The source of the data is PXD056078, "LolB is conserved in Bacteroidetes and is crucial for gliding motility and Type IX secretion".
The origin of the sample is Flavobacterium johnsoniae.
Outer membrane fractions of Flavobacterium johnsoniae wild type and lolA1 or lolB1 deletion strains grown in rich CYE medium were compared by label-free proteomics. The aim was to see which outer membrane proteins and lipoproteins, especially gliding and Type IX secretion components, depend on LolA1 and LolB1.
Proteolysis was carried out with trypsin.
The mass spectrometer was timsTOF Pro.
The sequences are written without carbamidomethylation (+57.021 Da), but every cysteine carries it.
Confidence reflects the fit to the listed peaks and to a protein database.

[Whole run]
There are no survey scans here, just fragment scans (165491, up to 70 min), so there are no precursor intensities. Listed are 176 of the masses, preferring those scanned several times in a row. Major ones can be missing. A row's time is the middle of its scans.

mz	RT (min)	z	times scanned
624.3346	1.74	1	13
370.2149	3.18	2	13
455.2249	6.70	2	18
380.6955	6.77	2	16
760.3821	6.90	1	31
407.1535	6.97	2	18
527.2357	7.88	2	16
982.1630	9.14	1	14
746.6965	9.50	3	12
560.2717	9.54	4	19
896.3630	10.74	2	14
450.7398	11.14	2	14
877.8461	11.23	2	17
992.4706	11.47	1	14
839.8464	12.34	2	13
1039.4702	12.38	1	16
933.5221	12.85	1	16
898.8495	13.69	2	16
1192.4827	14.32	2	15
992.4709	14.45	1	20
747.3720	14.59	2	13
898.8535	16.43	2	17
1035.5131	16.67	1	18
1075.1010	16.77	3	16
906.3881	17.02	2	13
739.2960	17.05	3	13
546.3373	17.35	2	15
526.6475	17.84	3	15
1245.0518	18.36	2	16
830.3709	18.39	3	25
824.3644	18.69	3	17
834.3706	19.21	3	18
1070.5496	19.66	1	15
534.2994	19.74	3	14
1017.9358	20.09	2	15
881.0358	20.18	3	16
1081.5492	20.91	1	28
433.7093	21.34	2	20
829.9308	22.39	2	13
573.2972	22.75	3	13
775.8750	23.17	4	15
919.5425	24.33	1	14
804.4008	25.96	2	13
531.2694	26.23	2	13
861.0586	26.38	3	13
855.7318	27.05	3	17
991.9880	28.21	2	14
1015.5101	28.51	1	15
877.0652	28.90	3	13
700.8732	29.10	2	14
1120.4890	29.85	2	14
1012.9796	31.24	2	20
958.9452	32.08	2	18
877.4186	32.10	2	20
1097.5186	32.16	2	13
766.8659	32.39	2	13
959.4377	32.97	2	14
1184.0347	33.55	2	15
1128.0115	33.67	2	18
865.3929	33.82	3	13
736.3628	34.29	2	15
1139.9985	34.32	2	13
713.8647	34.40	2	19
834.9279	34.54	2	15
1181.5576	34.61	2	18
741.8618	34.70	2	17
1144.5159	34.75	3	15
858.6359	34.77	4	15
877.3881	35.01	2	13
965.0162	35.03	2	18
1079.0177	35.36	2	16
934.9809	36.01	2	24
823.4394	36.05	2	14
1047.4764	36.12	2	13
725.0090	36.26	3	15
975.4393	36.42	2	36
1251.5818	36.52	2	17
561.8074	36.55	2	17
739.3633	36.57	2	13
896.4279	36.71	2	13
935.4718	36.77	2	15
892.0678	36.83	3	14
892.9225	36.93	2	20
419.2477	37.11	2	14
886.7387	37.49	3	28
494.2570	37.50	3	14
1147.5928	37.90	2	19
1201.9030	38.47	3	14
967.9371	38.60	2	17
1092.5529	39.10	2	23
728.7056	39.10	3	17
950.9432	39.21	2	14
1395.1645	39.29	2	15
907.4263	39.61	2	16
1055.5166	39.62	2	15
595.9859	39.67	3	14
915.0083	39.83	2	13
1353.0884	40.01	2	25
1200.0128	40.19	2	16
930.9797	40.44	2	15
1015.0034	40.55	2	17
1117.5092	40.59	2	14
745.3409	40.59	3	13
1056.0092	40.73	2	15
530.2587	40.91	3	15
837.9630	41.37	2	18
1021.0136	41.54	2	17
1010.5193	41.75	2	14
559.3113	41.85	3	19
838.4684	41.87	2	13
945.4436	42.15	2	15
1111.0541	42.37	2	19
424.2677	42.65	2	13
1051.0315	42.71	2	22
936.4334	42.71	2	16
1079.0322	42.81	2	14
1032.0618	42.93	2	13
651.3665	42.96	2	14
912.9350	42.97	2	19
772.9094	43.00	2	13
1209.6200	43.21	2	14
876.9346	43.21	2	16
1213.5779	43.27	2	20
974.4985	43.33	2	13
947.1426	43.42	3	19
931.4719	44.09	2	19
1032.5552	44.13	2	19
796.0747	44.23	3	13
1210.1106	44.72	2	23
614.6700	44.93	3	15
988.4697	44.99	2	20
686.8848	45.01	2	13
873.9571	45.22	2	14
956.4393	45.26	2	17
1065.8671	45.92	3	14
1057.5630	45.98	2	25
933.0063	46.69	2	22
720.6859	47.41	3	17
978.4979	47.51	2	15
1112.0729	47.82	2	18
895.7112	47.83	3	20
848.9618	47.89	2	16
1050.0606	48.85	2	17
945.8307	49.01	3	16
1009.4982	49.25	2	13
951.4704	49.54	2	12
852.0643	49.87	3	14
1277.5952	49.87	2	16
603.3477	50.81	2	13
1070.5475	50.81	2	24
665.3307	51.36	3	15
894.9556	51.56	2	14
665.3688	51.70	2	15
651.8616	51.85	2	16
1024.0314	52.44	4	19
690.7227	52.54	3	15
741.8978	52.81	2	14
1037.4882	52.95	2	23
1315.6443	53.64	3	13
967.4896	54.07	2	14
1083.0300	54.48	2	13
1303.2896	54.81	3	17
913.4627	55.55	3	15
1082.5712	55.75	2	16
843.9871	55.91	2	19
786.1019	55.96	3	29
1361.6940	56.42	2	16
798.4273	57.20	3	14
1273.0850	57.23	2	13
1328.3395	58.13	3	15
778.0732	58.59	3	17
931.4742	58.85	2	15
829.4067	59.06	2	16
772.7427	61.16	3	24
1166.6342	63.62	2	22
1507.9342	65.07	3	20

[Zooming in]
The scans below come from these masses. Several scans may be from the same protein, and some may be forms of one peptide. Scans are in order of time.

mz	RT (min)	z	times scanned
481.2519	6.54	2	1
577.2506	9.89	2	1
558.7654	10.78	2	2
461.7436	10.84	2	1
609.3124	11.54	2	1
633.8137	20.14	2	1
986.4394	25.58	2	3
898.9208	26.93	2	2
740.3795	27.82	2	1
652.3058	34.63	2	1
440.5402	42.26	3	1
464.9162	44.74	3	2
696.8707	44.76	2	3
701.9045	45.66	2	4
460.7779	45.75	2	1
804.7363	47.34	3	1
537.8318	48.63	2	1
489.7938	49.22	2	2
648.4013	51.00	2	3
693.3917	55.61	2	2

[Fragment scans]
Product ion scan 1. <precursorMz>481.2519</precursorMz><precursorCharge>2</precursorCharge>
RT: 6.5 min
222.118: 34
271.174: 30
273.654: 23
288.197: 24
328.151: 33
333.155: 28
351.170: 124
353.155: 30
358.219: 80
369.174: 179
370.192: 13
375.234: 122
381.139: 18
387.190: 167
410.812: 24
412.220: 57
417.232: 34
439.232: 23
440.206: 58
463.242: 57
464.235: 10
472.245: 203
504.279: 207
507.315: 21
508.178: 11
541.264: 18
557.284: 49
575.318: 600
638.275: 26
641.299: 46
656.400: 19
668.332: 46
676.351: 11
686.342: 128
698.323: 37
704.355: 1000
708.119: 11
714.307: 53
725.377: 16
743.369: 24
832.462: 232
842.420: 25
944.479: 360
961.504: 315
What it could be:
#1 EKEAESLR [0.99]
Source protein: Flotillin (SAMN05444388_10855, A0A1M5R9L7)
Matched peaks:
375.234: y3
504.279: y4
575.318: y5
704.355: y6
832.462: y7
387.190: b3
271.174: y2-NH3
686.342: y6-H2O
369.174: b3-H2O
440.206: b4-H2O
472.245: precursor-H2O++
961.504: precursor

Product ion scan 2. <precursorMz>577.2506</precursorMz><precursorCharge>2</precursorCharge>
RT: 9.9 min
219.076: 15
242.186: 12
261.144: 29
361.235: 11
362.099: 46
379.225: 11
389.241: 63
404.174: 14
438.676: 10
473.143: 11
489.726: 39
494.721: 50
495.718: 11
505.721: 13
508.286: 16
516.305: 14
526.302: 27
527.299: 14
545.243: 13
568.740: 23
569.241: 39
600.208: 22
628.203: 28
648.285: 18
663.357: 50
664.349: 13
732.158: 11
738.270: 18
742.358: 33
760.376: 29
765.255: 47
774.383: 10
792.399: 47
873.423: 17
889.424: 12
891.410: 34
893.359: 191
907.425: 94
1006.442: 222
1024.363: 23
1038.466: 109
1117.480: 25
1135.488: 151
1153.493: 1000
What it could be:
#1 DMDEHHKLE [0.99]
Source protein: Multidrug efflux pump Tap (SAMN05444388_111112, A0A1M5TFB4)
Matched peaks:
261.144: y2
389.241: y3
526.302: y4
663.357: y5
792.399: y6
907.425: y7
1038.466: y8
362.099: b3
628.203: b5
765.255: b6
893.359: b7
1006.442: b8
508.286: y4-H2O
774.383: y6-H2O
889.424: y7-H2O
494.721: b8-H2O++
600.208: a5
568.740: precursor-NH3++
1153.493: precursor
242.186: int. KL
516.305: int. HHKL

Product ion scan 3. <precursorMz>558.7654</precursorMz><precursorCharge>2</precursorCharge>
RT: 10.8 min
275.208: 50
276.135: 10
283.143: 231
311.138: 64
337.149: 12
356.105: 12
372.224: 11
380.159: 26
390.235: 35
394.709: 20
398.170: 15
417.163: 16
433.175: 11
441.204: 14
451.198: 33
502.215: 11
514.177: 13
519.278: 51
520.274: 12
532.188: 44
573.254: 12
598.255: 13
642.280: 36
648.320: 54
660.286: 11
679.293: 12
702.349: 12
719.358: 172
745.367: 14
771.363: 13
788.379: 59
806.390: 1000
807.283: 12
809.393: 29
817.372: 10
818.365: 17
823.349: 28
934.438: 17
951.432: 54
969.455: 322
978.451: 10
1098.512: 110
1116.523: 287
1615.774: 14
What it could be:
#1 FYSAEEDKK [0.99]
Source protein: Membrane protein involved in the export of O-antigen and teichoic acid (SAMN05444388_101884, A0A1M5HJM4)
Matched peaks:
275.208: y2
390.235: y3
519.278: y4
648.320: y5
719.358: y6
806.390: y7
969.455: y8
311.138: b2
398.170: b3
598.255: b5
372.224: y3-H2O
788.379: y7-H2O
380.159: b3-H2O
451.198: b4-H2O
283.143: a2
1116.523: precursor
417.163: int. SAEE
502.215: int. EEDK

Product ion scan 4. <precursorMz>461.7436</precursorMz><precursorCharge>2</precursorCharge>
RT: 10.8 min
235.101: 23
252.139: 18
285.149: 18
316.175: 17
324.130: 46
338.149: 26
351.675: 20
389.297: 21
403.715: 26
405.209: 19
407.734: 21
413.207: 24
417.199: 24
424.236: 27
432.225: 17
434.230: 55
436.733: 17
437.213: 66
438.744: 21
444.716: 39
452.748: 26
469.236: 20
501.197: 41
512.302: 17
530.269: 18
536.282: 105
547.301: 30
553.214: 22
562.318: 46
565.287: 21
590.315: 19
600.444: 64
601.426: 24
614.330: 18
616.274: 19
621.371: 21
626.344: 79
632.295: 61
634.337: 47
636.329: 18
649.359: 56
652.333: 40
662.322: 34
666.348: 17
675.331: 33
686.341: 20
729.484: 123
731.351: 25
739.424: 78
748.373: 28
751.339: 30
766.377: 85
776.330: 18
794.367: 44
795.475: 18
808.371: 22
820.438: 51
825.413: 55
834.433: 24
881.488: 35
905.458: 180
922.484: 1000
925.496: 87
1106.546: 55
What it could be: no peptide assigned

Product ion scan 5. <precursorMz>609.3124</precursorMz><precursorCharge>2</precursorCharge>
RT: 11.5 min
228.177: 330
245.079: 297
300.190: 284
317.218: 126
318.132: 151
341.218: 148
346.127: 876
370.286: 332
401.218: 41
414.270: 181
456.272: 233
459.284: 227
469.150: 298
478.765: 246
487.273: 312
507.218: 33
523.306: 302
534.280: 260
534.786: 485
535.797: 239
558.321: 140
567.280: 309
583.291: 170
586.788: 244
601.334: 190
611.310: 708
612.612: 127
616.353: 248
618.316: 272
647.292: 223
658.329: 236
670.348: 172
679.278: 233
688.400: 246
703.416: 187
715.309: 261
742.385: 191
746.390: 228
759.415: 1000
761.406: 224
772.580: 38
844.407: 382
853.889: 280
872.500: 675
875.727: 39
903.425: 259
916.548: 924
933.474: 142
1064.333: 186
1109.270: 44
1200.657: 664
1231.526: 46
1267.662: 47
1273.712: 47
What it could be:
#1 DETIGKAEAQR [0.55]
Source protein: Flotillin (SAMN05444388_10855, A0A1M5R9L7), if the peptide is right
Matched peaks:
759.415: y7
872.500: y8
487.273: y9++
245.079: b2
346.127: b3
844.407: b8
742.385: y7-NH3
478.765: y9-NH3++
318.132: a3

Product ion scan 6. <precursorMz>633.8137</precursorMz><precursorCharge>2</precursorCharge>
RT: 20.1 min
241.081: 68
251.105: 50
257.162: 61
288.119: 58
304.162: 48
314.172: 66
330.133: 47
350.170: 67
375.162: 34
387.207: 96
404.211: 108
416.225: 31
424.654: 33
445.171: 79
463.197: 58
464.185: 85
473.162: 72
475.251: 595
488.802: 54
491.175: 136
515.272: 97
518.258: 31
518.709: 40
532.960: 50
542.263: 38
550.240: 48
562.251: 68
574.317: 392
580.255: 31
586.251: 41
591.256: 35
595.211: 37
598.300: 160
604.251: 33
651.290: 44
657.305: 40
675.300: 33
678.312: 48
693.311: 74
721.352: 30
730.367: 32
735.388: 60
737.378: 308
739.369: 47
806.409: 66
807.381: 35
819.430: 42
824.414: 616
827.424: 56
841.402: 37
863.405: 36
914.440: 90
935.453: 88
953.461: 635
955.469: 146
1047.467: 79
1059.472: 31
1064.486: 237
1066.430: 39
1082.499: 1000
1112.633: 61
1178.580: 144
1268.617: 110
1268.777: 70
What it could be:
#1 ALEESYVAEQK [0.99]
Source protein: Flotillin (SAMN05444388_10855, A0A1M5R9L7)
Matched peaks:
404.211: y3
475.251: y4
574.317: y5
737.378: y6
824.414: y7
953.461: y8
1082.499: y9
598.300: y10++
314.172: b3
693.311: b6
863.405: b8
257.162: y2-H2O
806.409: y7-H2O
807.381: y7-NH3
935.453: y8-H2O
1064.486: y9-H2O
1178.580: y10-NH3
675.300: b6-H2O
350.170: int. SYV

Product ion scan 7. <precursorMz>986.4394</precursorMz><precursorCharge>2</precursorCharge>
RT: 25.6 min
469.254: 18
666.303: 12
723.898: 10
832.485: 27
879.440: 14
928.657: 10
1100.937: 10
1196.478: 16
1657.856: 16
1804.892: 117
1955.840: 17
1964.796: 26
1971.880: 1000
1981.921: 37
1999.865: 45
What it could be: unknown

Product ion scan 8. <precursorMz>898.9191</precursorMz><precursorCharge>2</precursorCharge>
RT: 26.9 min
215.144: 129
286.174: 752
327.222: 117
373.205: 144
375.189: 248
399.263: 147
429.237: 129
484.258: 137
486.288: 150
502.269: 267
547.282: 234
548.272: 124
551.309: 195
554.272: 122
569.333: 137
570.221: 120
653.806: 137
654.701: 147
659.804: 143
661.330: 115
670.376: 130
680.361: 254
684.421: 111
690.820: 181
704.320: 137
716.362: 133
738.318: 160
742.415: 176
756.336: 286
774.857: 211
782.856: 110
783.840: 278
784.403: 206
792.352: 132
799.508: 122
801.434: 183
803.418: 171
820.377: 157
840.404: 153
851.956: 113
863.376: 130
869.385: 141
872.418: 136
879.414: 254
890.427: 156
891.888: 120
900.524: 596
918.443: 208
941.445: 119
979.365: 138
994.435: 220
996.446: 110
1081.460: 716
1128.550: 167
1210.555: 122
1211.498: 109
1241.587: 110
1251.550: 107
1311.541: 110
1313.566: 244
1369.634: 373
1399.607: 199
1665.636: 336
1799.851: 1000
What it could be:
#1 TIAISTESDSMNTAAER [0.99]
Source protein: Flotillin (SAMN05444388_10855, A0A1M5R9L7)
Matched peaks:
547.282: y5
661.330: y6
792.352: y7
879.414: y8
994.435: y9
1081.460: y10
1311.541: y12
756.336: y14++
286.174: b3
399.263: b4
486.288: b5
803.418: b8
918.443: b9
782.856: y15-H2O++
569.333: b6-H2O

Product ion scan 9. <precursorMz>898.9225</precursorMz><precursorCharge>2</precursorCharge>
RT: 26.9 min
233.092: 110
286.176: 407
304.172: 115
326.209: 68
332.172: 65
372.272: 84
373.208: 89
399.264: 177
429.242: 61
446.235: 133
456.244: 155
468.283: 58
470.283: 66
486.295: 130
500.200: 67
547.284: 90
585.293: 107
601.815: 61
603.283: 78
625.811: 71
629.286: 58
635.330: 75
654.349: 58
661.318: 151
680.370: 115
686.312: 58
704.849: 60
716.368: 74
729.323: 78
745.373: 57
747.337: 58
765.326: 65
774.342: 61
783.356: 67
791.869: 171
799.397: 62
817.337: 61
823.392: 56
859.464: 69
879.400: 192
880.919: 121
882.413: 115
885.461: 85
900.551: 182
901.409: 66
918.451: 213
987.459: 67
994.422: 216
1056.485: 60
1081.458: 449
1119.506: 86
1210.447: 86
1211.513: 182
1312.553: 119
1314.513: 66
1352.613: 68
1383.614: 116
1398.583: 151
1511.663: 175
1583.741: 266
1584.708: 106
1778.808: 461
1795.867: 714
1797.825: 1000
The same precursor as scan 8 and at about the same time. The peaks in common include scan 8's b4, b5, b9, y5, y6, y8, y9 and y10.
What it could be:
#1 TIAISTESDSMNTAAER [0.99]
Source protein: Flotillin (SAMN05444388_10855, A0A1M5R9L7)
Matched peaks:
446.235: y4
547.284: y5
661.318: y6
879.400: y8
994.422: y9
1081.458: y10
1398.583: y13
1511.663: y14
791.869: y15++
286.176: b3
399.264: b4
486.295: b5
918.451: b9
747.337: y14-H2O++
783.356: y15-NH3++
468.283: b5-H2O
987.459: b10-H2O
373.208: int. AIST

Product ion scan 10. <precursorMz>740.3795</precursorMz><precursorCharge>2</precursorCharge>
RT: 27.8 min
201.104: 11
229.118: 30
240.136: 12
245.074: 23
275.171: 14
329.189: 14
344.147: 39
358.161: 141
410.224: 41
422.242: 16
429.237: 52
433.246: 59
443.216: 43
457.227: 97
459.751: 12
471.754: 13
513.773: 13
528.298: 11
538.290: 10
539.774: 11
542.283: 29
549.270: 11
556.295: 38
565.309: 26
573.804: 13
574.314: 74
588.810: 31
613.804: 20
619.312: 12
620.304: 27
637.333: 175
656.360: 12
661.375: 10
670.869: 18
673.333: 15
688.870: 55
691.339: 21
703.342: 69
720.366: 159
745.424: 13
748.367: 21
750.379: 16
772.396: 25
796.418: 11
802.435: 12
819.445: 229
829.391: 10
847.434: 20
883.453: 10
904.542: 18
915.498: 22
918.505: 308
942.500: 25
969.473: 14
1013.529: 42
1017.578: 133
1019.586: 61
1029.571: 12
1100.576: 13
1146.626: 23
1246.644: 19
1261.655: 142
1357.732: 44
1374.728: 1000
What it could be: no reliable match

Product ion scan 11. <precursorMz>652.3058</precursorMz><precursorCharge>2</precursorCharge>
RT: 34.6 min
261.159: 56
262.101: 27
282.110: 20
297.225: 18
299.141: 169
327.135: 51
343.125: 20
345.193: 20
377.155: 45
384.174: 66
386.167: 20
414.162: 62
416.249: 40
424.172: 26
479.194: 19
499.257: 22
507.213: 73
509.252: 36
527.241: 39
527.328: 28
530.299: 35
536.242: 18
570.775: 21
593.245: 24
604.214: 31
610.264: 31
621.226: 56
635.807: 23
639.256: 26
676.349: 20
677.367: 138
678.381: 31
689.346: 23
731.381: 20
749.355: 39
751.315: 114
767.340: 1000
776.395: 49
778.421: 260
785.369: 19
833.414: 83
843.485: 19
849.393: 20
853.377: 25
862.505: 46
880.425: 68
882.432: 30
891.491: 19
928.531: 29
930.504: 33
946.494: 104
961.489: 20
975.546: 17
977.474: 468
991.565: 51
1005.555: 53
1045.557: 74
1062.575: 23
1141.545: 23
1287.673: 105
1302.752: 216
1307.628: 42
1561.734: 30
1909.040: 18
What it could be:
#1 YYPIPYDMNK [0.99]
Source protein: Membrane protein involved in the export of O-antigen and teichoic acid (SAMN05444388_101884, A0A1M5HJM4)
Matched peaks:
261.159: y2
767.340: y6
384.174: y6++
880.425: y7
977.474: y8
570.775: y9++
327.135: b2
299.141: a2

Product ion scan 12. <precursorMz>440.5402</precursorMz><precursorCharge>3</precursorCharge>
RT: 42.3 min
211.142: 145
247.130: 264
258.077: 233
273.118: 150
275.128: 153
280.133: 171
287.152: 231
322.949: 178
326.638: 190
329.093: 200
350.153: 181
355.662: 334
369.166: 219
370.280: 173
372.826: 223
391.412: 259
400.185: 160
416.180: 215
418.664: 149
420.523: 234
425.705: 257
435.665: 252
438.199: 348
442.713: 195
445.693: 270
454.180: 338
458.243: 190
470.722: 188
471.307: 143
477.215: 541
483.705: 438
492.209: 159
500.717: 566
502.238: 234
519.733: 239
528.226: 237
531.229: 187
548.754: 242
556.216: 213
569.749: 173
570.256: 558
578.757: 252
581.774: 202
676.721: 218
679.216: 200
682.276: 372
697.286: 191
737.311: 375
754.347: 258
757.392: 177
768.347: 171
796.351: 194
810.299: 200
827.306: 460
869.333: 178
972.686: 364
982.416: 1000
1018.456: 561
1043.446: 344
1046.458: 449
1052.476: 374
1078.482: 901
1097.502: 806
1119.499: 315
What it could be: unassigned

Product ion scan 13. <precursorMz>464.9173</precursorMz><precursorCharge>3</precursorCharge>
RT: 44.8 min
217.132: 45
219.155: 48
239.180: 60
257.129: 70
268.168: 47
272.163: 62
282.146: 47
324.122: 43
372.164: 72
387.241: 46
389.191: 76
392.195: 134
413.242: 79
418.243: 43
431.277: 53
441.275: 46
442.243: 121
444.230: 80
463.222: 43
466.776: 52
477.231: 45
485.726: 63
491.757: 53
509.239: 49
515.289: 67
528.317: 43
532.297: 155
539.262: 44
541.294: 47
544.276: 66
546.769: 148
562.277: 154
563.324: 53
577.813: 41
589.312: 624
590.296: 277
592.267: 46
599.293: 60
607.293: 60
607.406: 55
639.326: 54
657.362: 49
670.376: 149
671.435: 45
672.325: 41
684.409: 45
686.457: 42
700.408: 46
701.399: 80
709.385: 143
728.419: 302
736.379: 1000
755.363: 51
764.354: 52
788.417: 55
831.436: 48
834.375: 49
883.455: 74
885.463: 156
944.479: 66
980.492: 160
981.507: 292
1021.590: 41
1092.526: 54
What it could be:
#1 LGIEPFFFSHAK [0.90]
Source protein: Membrane protein involved in the export of O-antigen and teichoic acid (SAMN05444388_101884, A0A1M5HJM4)
Matched peaks:
442.243: y4
589.312: y5
736.379: y6
883.455: y7
980.492: y8
413.242: b4
657.362: b6
1092.526: y9-NH3
546.769: y9-NH3++

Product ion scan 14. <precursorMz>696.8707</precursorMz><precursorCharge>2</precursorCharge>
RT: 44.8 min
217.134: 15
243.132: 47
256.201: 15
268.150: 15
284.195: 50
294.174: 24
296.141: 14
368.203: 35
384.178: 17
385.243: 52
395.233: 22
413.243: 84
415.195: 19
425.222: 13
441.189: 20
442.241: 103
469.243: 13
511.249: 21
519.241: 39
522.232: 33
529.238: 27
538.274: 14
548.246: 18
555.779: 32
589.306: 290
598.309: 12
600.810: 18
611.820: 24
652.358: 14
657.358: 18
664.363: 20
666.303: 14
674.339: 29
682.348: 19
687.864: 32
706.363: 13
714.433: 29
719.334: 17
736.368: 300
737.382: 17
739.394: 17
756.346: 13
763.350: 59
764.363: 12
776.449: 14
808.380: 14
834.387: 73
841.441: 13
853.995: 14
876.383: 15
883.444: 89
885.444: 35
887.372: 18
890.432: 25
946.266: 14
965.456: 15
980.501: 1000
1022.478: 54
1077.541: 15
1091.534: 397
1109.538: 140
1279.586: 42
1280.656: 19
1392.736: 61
The same neutral mass as scan 13, at another charge and at about the same time. Shared peaks include scan 13's b4, b6, y4, y5, y6, y7 and y8.
What it could be:
#1 LGIEPFFFSHAK [0.99]
Source protein: Membrane protein involved in the export of O-antigen and teichoic acid (SAMN05444388_101884, A0A1M5HJM4)
Matched peaks:
442.241: y4
589.306: y5
736.368: y6
883.444: y7
980.501: y8
1109.538: y9
611.820: y10++
284.195: b3
413.243: b4
657.358: b6
425.222: y4-NH3
1091.534: y9-H2O
395.233: b4-H2O
256.201: a3
385.243: a4
687.864: precursor-H2O++
1392.736: precursor
243.132: int. IE
763.350: int. PFFFSH

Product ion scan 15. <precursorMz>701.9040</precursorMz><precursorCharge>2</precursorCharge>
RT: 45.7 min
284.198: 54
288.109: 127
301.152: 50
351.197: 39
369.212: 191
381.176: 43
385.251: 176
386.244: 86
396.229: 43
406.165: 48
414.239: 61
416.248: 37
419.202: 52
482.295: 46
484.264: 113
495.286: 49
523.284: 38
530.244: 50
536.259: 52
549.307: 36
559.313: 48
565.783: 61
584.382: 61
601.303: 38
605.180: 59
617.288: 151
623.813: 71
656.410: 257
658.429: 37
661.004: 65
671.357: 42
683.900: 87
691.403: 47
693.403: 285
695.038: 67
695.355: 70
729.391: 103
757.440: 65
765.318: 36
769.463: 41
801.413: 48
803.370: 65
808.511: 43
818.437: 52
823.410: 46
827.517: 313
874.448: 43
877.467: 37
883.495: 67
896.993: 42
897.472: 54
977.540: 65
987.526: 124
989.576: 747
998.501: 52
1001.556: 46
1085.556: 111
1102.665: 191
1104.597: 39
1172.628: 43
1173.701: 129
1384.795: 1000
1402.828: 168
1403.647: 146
What it could be:
#1 QTAIYGLATVLPR [0.99]
Source protein: Membrane protein involved in the export of O-antigen and teichoic acid (SAMN05444388_101884, A0A1M5HJM4)
Matched peaks:
385.251: y3
656.410: y6
989.576: y9
495.286: y9++
1102.665: y10
1173.701: y11
301.152: b3
414.239: b4
818.437: b8
808.511: y8-H2O
396.229: b4-H2O
617.288: b6-NH3
729.391: b7-H2O
801.413: b8-NH3
693.403: precursor-NH3++

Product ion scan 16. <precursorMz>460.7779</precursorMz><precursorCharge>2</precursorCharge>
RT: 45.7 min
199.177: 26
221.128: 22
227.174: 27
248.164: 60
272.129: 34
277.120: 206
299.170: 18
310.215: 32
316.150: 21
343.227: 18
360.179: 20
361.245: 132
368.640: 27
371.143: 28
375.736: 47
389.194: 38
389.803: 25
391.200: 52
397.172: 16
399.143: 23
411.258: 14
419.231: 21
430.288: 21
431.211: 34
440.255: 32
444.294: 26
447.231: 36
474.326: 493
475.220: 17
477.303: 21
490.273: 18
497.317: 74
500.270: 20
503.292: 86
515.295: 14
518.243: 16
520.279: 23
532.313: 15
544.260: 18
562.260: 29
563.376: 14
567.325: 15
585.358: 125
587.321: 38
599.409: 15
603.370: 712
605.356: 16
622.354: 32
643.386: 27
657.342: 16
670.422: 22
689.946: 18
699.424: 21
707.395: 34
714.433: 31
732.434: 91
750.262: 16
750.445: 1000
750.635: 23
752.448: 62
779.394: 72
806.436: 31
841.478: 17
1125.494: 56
What it could be:
#1 GLFEILTK [0.99]
Source protein: Flotillin (SAMN05444388_10855, A0A1M5R9L7)
Matched peaks:
248.164: y2
361.245: y3
474.326: y4
603.370: y5
750.445: y6
447.231: b4
585.358: y5-H2O
732.434: y6-H2O
419.231: a4
277.120: int. FE
503.292: int. LFEI

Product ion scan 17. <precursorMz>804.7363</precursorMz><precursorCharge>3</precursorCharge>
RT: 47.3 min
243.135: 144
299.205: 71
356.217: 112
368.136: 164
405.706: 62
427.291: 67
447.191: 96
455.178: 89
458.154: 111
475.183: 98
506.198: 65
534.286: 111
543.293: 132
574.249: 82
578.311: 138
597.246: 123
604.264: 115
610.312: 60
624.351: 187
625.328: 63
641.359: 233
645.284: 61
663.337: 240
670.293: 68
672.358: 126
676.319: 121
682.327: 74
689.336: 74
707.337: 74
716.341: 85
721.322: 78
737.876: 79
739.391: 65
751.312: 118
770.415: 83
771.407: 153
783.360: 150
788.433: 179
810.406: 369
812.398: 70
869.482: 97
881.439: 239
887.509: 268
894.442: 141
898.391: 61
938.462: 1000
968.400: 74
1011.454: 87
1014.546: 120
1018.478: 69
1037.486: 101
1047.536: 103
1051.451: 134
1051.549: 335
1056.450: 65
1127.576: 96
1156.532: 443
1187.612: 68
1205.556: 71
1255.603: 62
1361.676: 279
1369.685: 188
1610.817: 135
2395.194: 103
What it could be:
#1 VGAVNSIFVGSSNELGAFESGATAK [0.90]
Source protein: Multidrug efflux pump Tap (SAMN05444388_111112, A0A1M5TFB4)
Matched peaks:
534.286: y6
663.337: y7
810.406: y8
405.706: y8++
881.439: y9
938.462: y10
1051.549: y11
641.359: b7
788.433: b8
887.509: b9
1361.676: b14
682.327: y14-H2O++
770.415: b8-H2O
771.407: b8-NH3
869.482: b9-H2O
243.135: int. EL

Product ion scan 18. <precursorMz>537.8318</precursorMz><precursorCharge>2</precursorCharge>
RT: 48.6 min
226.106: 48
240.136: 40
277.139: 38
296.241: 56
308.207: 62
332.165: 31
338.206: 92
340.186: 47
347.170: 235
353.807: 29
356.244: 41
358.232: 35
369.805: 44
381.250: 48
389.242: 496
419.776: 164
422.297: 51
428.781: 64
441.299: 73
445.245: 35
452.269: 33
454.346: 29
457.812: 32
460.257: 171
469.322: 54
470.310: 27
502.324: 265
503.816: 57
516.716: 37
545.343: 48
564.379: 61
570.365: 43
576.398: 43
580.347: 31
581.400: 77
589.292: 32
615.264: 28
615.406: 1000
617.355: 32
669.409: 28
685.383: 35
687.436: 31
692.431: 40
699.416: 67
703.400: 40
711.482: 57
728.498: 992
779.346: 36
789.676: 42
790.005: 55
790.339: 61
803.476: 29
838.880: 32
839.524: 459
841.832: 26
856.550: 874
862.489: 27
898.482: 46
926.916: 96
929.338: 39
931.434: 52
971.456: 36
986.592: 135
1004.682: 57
What it could be:
#1 AFQLLLLEK [0.99]
Source protein: Flotillin (SAMN05444388_10855, A0A1M5R9L7)
Matched peaks:
389.242: y3
502.324: y4
615.406: y5
308.207: y5++
728.498: y6
856.550: y7
428.781: y7++
347.170: b3
460.257: b4
839.524: y7-NH3
419.776: y7-H2O++
986.592: y8-NH3
669.409: b6-NH3

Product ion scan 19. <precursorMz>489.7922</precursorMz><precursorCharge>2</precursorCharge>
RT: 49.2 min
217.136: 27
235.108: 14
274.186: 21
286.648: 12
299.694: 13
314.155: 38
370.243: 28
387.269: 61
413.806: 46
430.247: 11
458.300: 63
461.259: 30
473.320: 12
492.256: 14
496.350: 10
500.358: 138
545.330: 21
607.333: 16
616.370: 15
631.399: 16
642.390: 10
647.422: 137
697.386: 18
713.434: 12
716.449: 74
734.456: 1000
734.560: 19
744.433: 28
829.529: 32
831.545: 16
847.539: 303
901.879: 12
What it could be:
#1 MLSFLLVR [0.99]
Source protein: Membrane protein involved in the export of O-antigen and teichoic acid (SAMN05444388_101884, A0A1M5HJM4)
Matched peaks:
274.186: y2
387.269: y3
500.358: y4
647.422: y5
734.456: y6
847.539: y7
370.243: y3-NH3
716.449: y6-H2O
829.529: y7-H2O
314.155: b3-H2O
217.136: a2
235.108: int. SF

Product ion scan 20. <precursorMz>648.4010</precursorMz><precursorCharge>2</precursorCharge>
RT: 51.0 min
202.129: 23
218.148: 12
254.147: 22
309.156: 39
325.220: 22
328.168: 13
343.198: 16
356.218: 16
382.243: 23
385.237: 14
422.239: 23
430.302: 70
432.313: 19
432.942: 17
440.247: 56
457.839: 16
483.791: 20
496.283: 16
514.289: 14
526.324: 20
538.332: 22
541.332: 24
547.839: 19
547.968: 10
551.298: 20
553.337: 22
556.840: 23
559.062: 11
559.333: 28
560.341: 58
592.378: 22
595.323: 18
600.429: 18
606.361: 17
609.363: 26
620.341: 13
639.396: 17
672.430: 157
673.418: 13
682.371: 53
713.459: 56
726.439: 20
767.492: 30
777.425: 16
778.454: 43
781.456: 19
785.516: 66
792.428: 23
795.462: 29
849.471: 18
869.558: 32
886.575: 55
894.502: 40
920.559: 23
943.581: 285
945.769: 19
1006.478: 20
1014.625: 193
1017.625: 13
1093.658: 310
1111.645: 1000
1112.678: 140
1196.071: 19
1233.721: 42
What it could be:
#1 AIPAGTLIELVAK [0.99]
Source protein: Acyl-CoA hydrolase (SAMN05444388_106156, A0A1M7CGR0)
Matched peaks:
218.148: y2
430.302: y4
672.430: y6
785.516: y7
886.575: y8
943.581: y9
1014.625: y10
541.332: y5-H2O
767.492: y7-H2O
1093.658: y11-H2O
606.361: b7-H2O
639.396: precursor-H2O++
343.198: int. AGTL
356.218: int. LIE
553.337: int. PAGTLI

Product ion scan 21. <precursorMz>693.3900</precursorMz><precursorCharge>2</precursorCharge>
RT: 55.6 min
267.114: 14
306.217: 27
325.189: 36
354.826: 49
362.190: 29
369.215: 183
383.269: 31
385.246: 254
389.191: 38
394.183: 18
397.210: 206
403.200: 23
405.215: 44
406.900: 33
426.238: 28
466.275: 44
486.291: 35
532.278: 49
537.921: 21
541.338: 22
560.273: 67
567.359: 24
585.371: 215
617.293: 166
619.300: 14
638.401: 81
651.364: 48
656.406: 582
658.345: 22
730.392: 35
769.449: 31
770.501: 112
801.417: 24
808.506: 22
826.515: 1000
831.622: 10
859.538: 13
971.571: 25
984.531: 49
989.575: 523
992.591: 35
Relative to scan 15, this peptide measures about 17.03 Da lighter. Recurring here: that scan's y6 and y9. Shifted by that mass: scan 15's b4 to 397.210, b8 to 801.417.
What it could be:
#1 [-17.0265]-QTAIYGLATVLPR [0.90]
Source protein: Membrane protein involved in the export of O-antigen and teichoic acid (SAMN05444388_101884, A0A1M5HJM4)
Matched peaks:
585.371: y5
656.406: y6
385.246: y7++
826.515: y8
989.575: y9
397.210: b4
560.273: b5
617.293: b6
801.417: b8
567.359: y5-H2O
638.401: y6-H2O
808.506: y8-H2O
971.571: y9-H2O
486.291: y9-H2O++
369.215: a4
532.278: a5
405.215: int. AIYG

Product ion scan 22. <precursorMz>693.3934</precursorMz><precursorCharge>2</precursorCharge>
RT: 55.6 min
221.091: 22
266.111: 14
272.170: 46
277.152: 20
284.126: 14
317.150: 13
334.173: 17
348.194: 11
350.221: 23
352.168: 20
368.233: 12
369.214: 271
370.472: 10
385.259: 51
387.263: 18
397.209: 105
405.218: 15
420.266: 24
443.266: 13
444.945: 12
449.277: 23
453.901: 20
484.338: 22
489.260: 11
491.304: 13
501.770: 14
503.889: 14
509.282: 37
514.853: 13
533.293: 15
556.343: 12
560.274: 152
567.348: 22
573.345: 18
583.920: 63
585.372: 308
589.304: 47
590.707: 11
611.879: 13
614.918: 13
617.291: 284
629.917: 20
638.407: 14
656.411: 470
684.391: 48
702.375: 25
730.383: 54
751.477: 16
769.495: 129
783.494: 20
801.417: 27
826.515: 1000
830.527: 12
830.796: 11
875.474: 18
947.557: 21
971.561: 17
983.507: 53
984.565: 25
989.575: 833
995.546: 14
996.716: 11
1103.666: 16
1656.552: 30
Same precursor as scan 21 and at about the same time. Recurring here: scan 21's b4, b5, b6, b8, y5, y6, y8 and y9.
What it could be:
#1 [-17.0265]-QTAIYGLATVLPR [0.99]
Source protein: Membrane protein involved in the export of O-antigen and teichoic acid (SAMN05444388_101884, A0A1M5HJM4)
Matched peaks:
272.170: y2
385.259: y3
585.372: y5
656.411: y6
769.495: y7
826.515: y8
989.575: y9
284.126: b3
397.209: b4
560.274: b5
617.291: b6
730.383: b7
801.417: b8
368.233: y3-NH3
638.407: y6-H2O
751.477: y7-H2O
971.561: y9-H2O
266.111: b3-H2O
369.214: a4
589.304: a6
684.391: precursor-H2O++
221.091: int. YG
348.194: int. AIY

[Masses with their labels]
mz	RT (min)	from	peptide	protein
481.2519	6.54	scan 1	EKEAESLR	Flotillin (A0A1M5R9L7)
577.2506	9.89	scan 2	DMDEHHKLE	Multidrug efflux pump Tap (A0A1M5TFB4)
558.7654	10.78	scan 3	FYSAEEDKK	Membrane protein involved in the export of O-antigen and teichoic acid (A0A1M5HJM4)
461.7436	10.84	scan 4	unlabelled	-
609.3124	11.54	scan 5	DETIGKAEAQR (uncertain)	Flotillin (A0A1M5R9L7), if the peptide is right
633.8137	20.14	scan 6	ALEESYVAEQK	Flotillin (A0A1M5R9L7)
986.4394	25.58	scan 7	unlabelled	-
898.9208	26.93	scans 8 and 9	TIAISTESDSMNTAAER	Flotillin (A0A1M5R9L7)
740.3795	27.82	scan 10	unlabelled	-
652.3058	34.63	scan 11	YYPIPYDMNK	Membrane protein involved in the export of O-antigen and teichoic acid (A0A1M5HJM4)
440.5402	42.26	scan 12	unlabelled	-
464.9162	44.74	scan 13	LGIEPFFFSHAK	Membrane protein involved in the export of O-antigen and teichoic acid (A0A1M5HJM4)
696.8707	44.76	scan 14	LGIEPFFFSHAK	Membrane protein involved in the export of O-antigen and teichoic acid (A0A1M5HJM4)
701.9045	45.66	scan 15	QTAIYGLATVLPR	Membrane protein involved in the export of O-antigen and teichoic acid (A0A1M5HJM4)
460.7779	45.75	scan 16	GLFEILTK	Flotillin (A0A1M5R9L7)
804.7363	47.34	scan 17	VGAVNSIFVGSSNELGAFESGATAK	Multidrug efflux pump Tap (A0A1M5TFB4)
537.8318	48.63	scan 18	AFQLLLLEK	Flotillin (A0A1M5R9L7)
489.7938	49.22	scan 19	MLSFLLVR	Membrane protein involved in the export of O-antigen and teichoic acid (A0A1M5HJM4)
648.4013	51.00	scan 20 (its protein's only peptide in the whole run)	AIPAGTLIELVAK	Acyl-CoA hydrolase (A0A1M7CGR0) (rests on one peptide)
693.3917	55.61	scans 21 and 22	[-17.0265]-QTAIYGLATVLPR	Membrane protein involved in the export of O-antigen and teichoic acid (A0A1M5HJM4)

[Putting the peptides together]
- Scans 1, 6, 8, 9, 16 and 18: 5 peptides of Flotillin (SAMN05444388_10855, A0A1M5R9L7). These scans cover residues 94-110, 296-303, 316-326, 386-393 and 412-420 of its 504 residues. Scan 5 may belong here too.
- Scans 2 and 17: 2 peptides of Multidrug efflux pump Tap (SAMN05444388_111112, A0A1M5TFB4). These scans cover residues 358-382 and 419-427 of its 427 residues.
- Scans 3, 11, 13, 14, 15, 19, 21 and 22: 5 peptides of Membrane protein involved in the export of O-antigen and teichoic acid (SAMN05444388_101884, A0A1M5HJM4). These scans cover residues 23-43, 82-90, 299-310 and 438-447 of its 499 residues.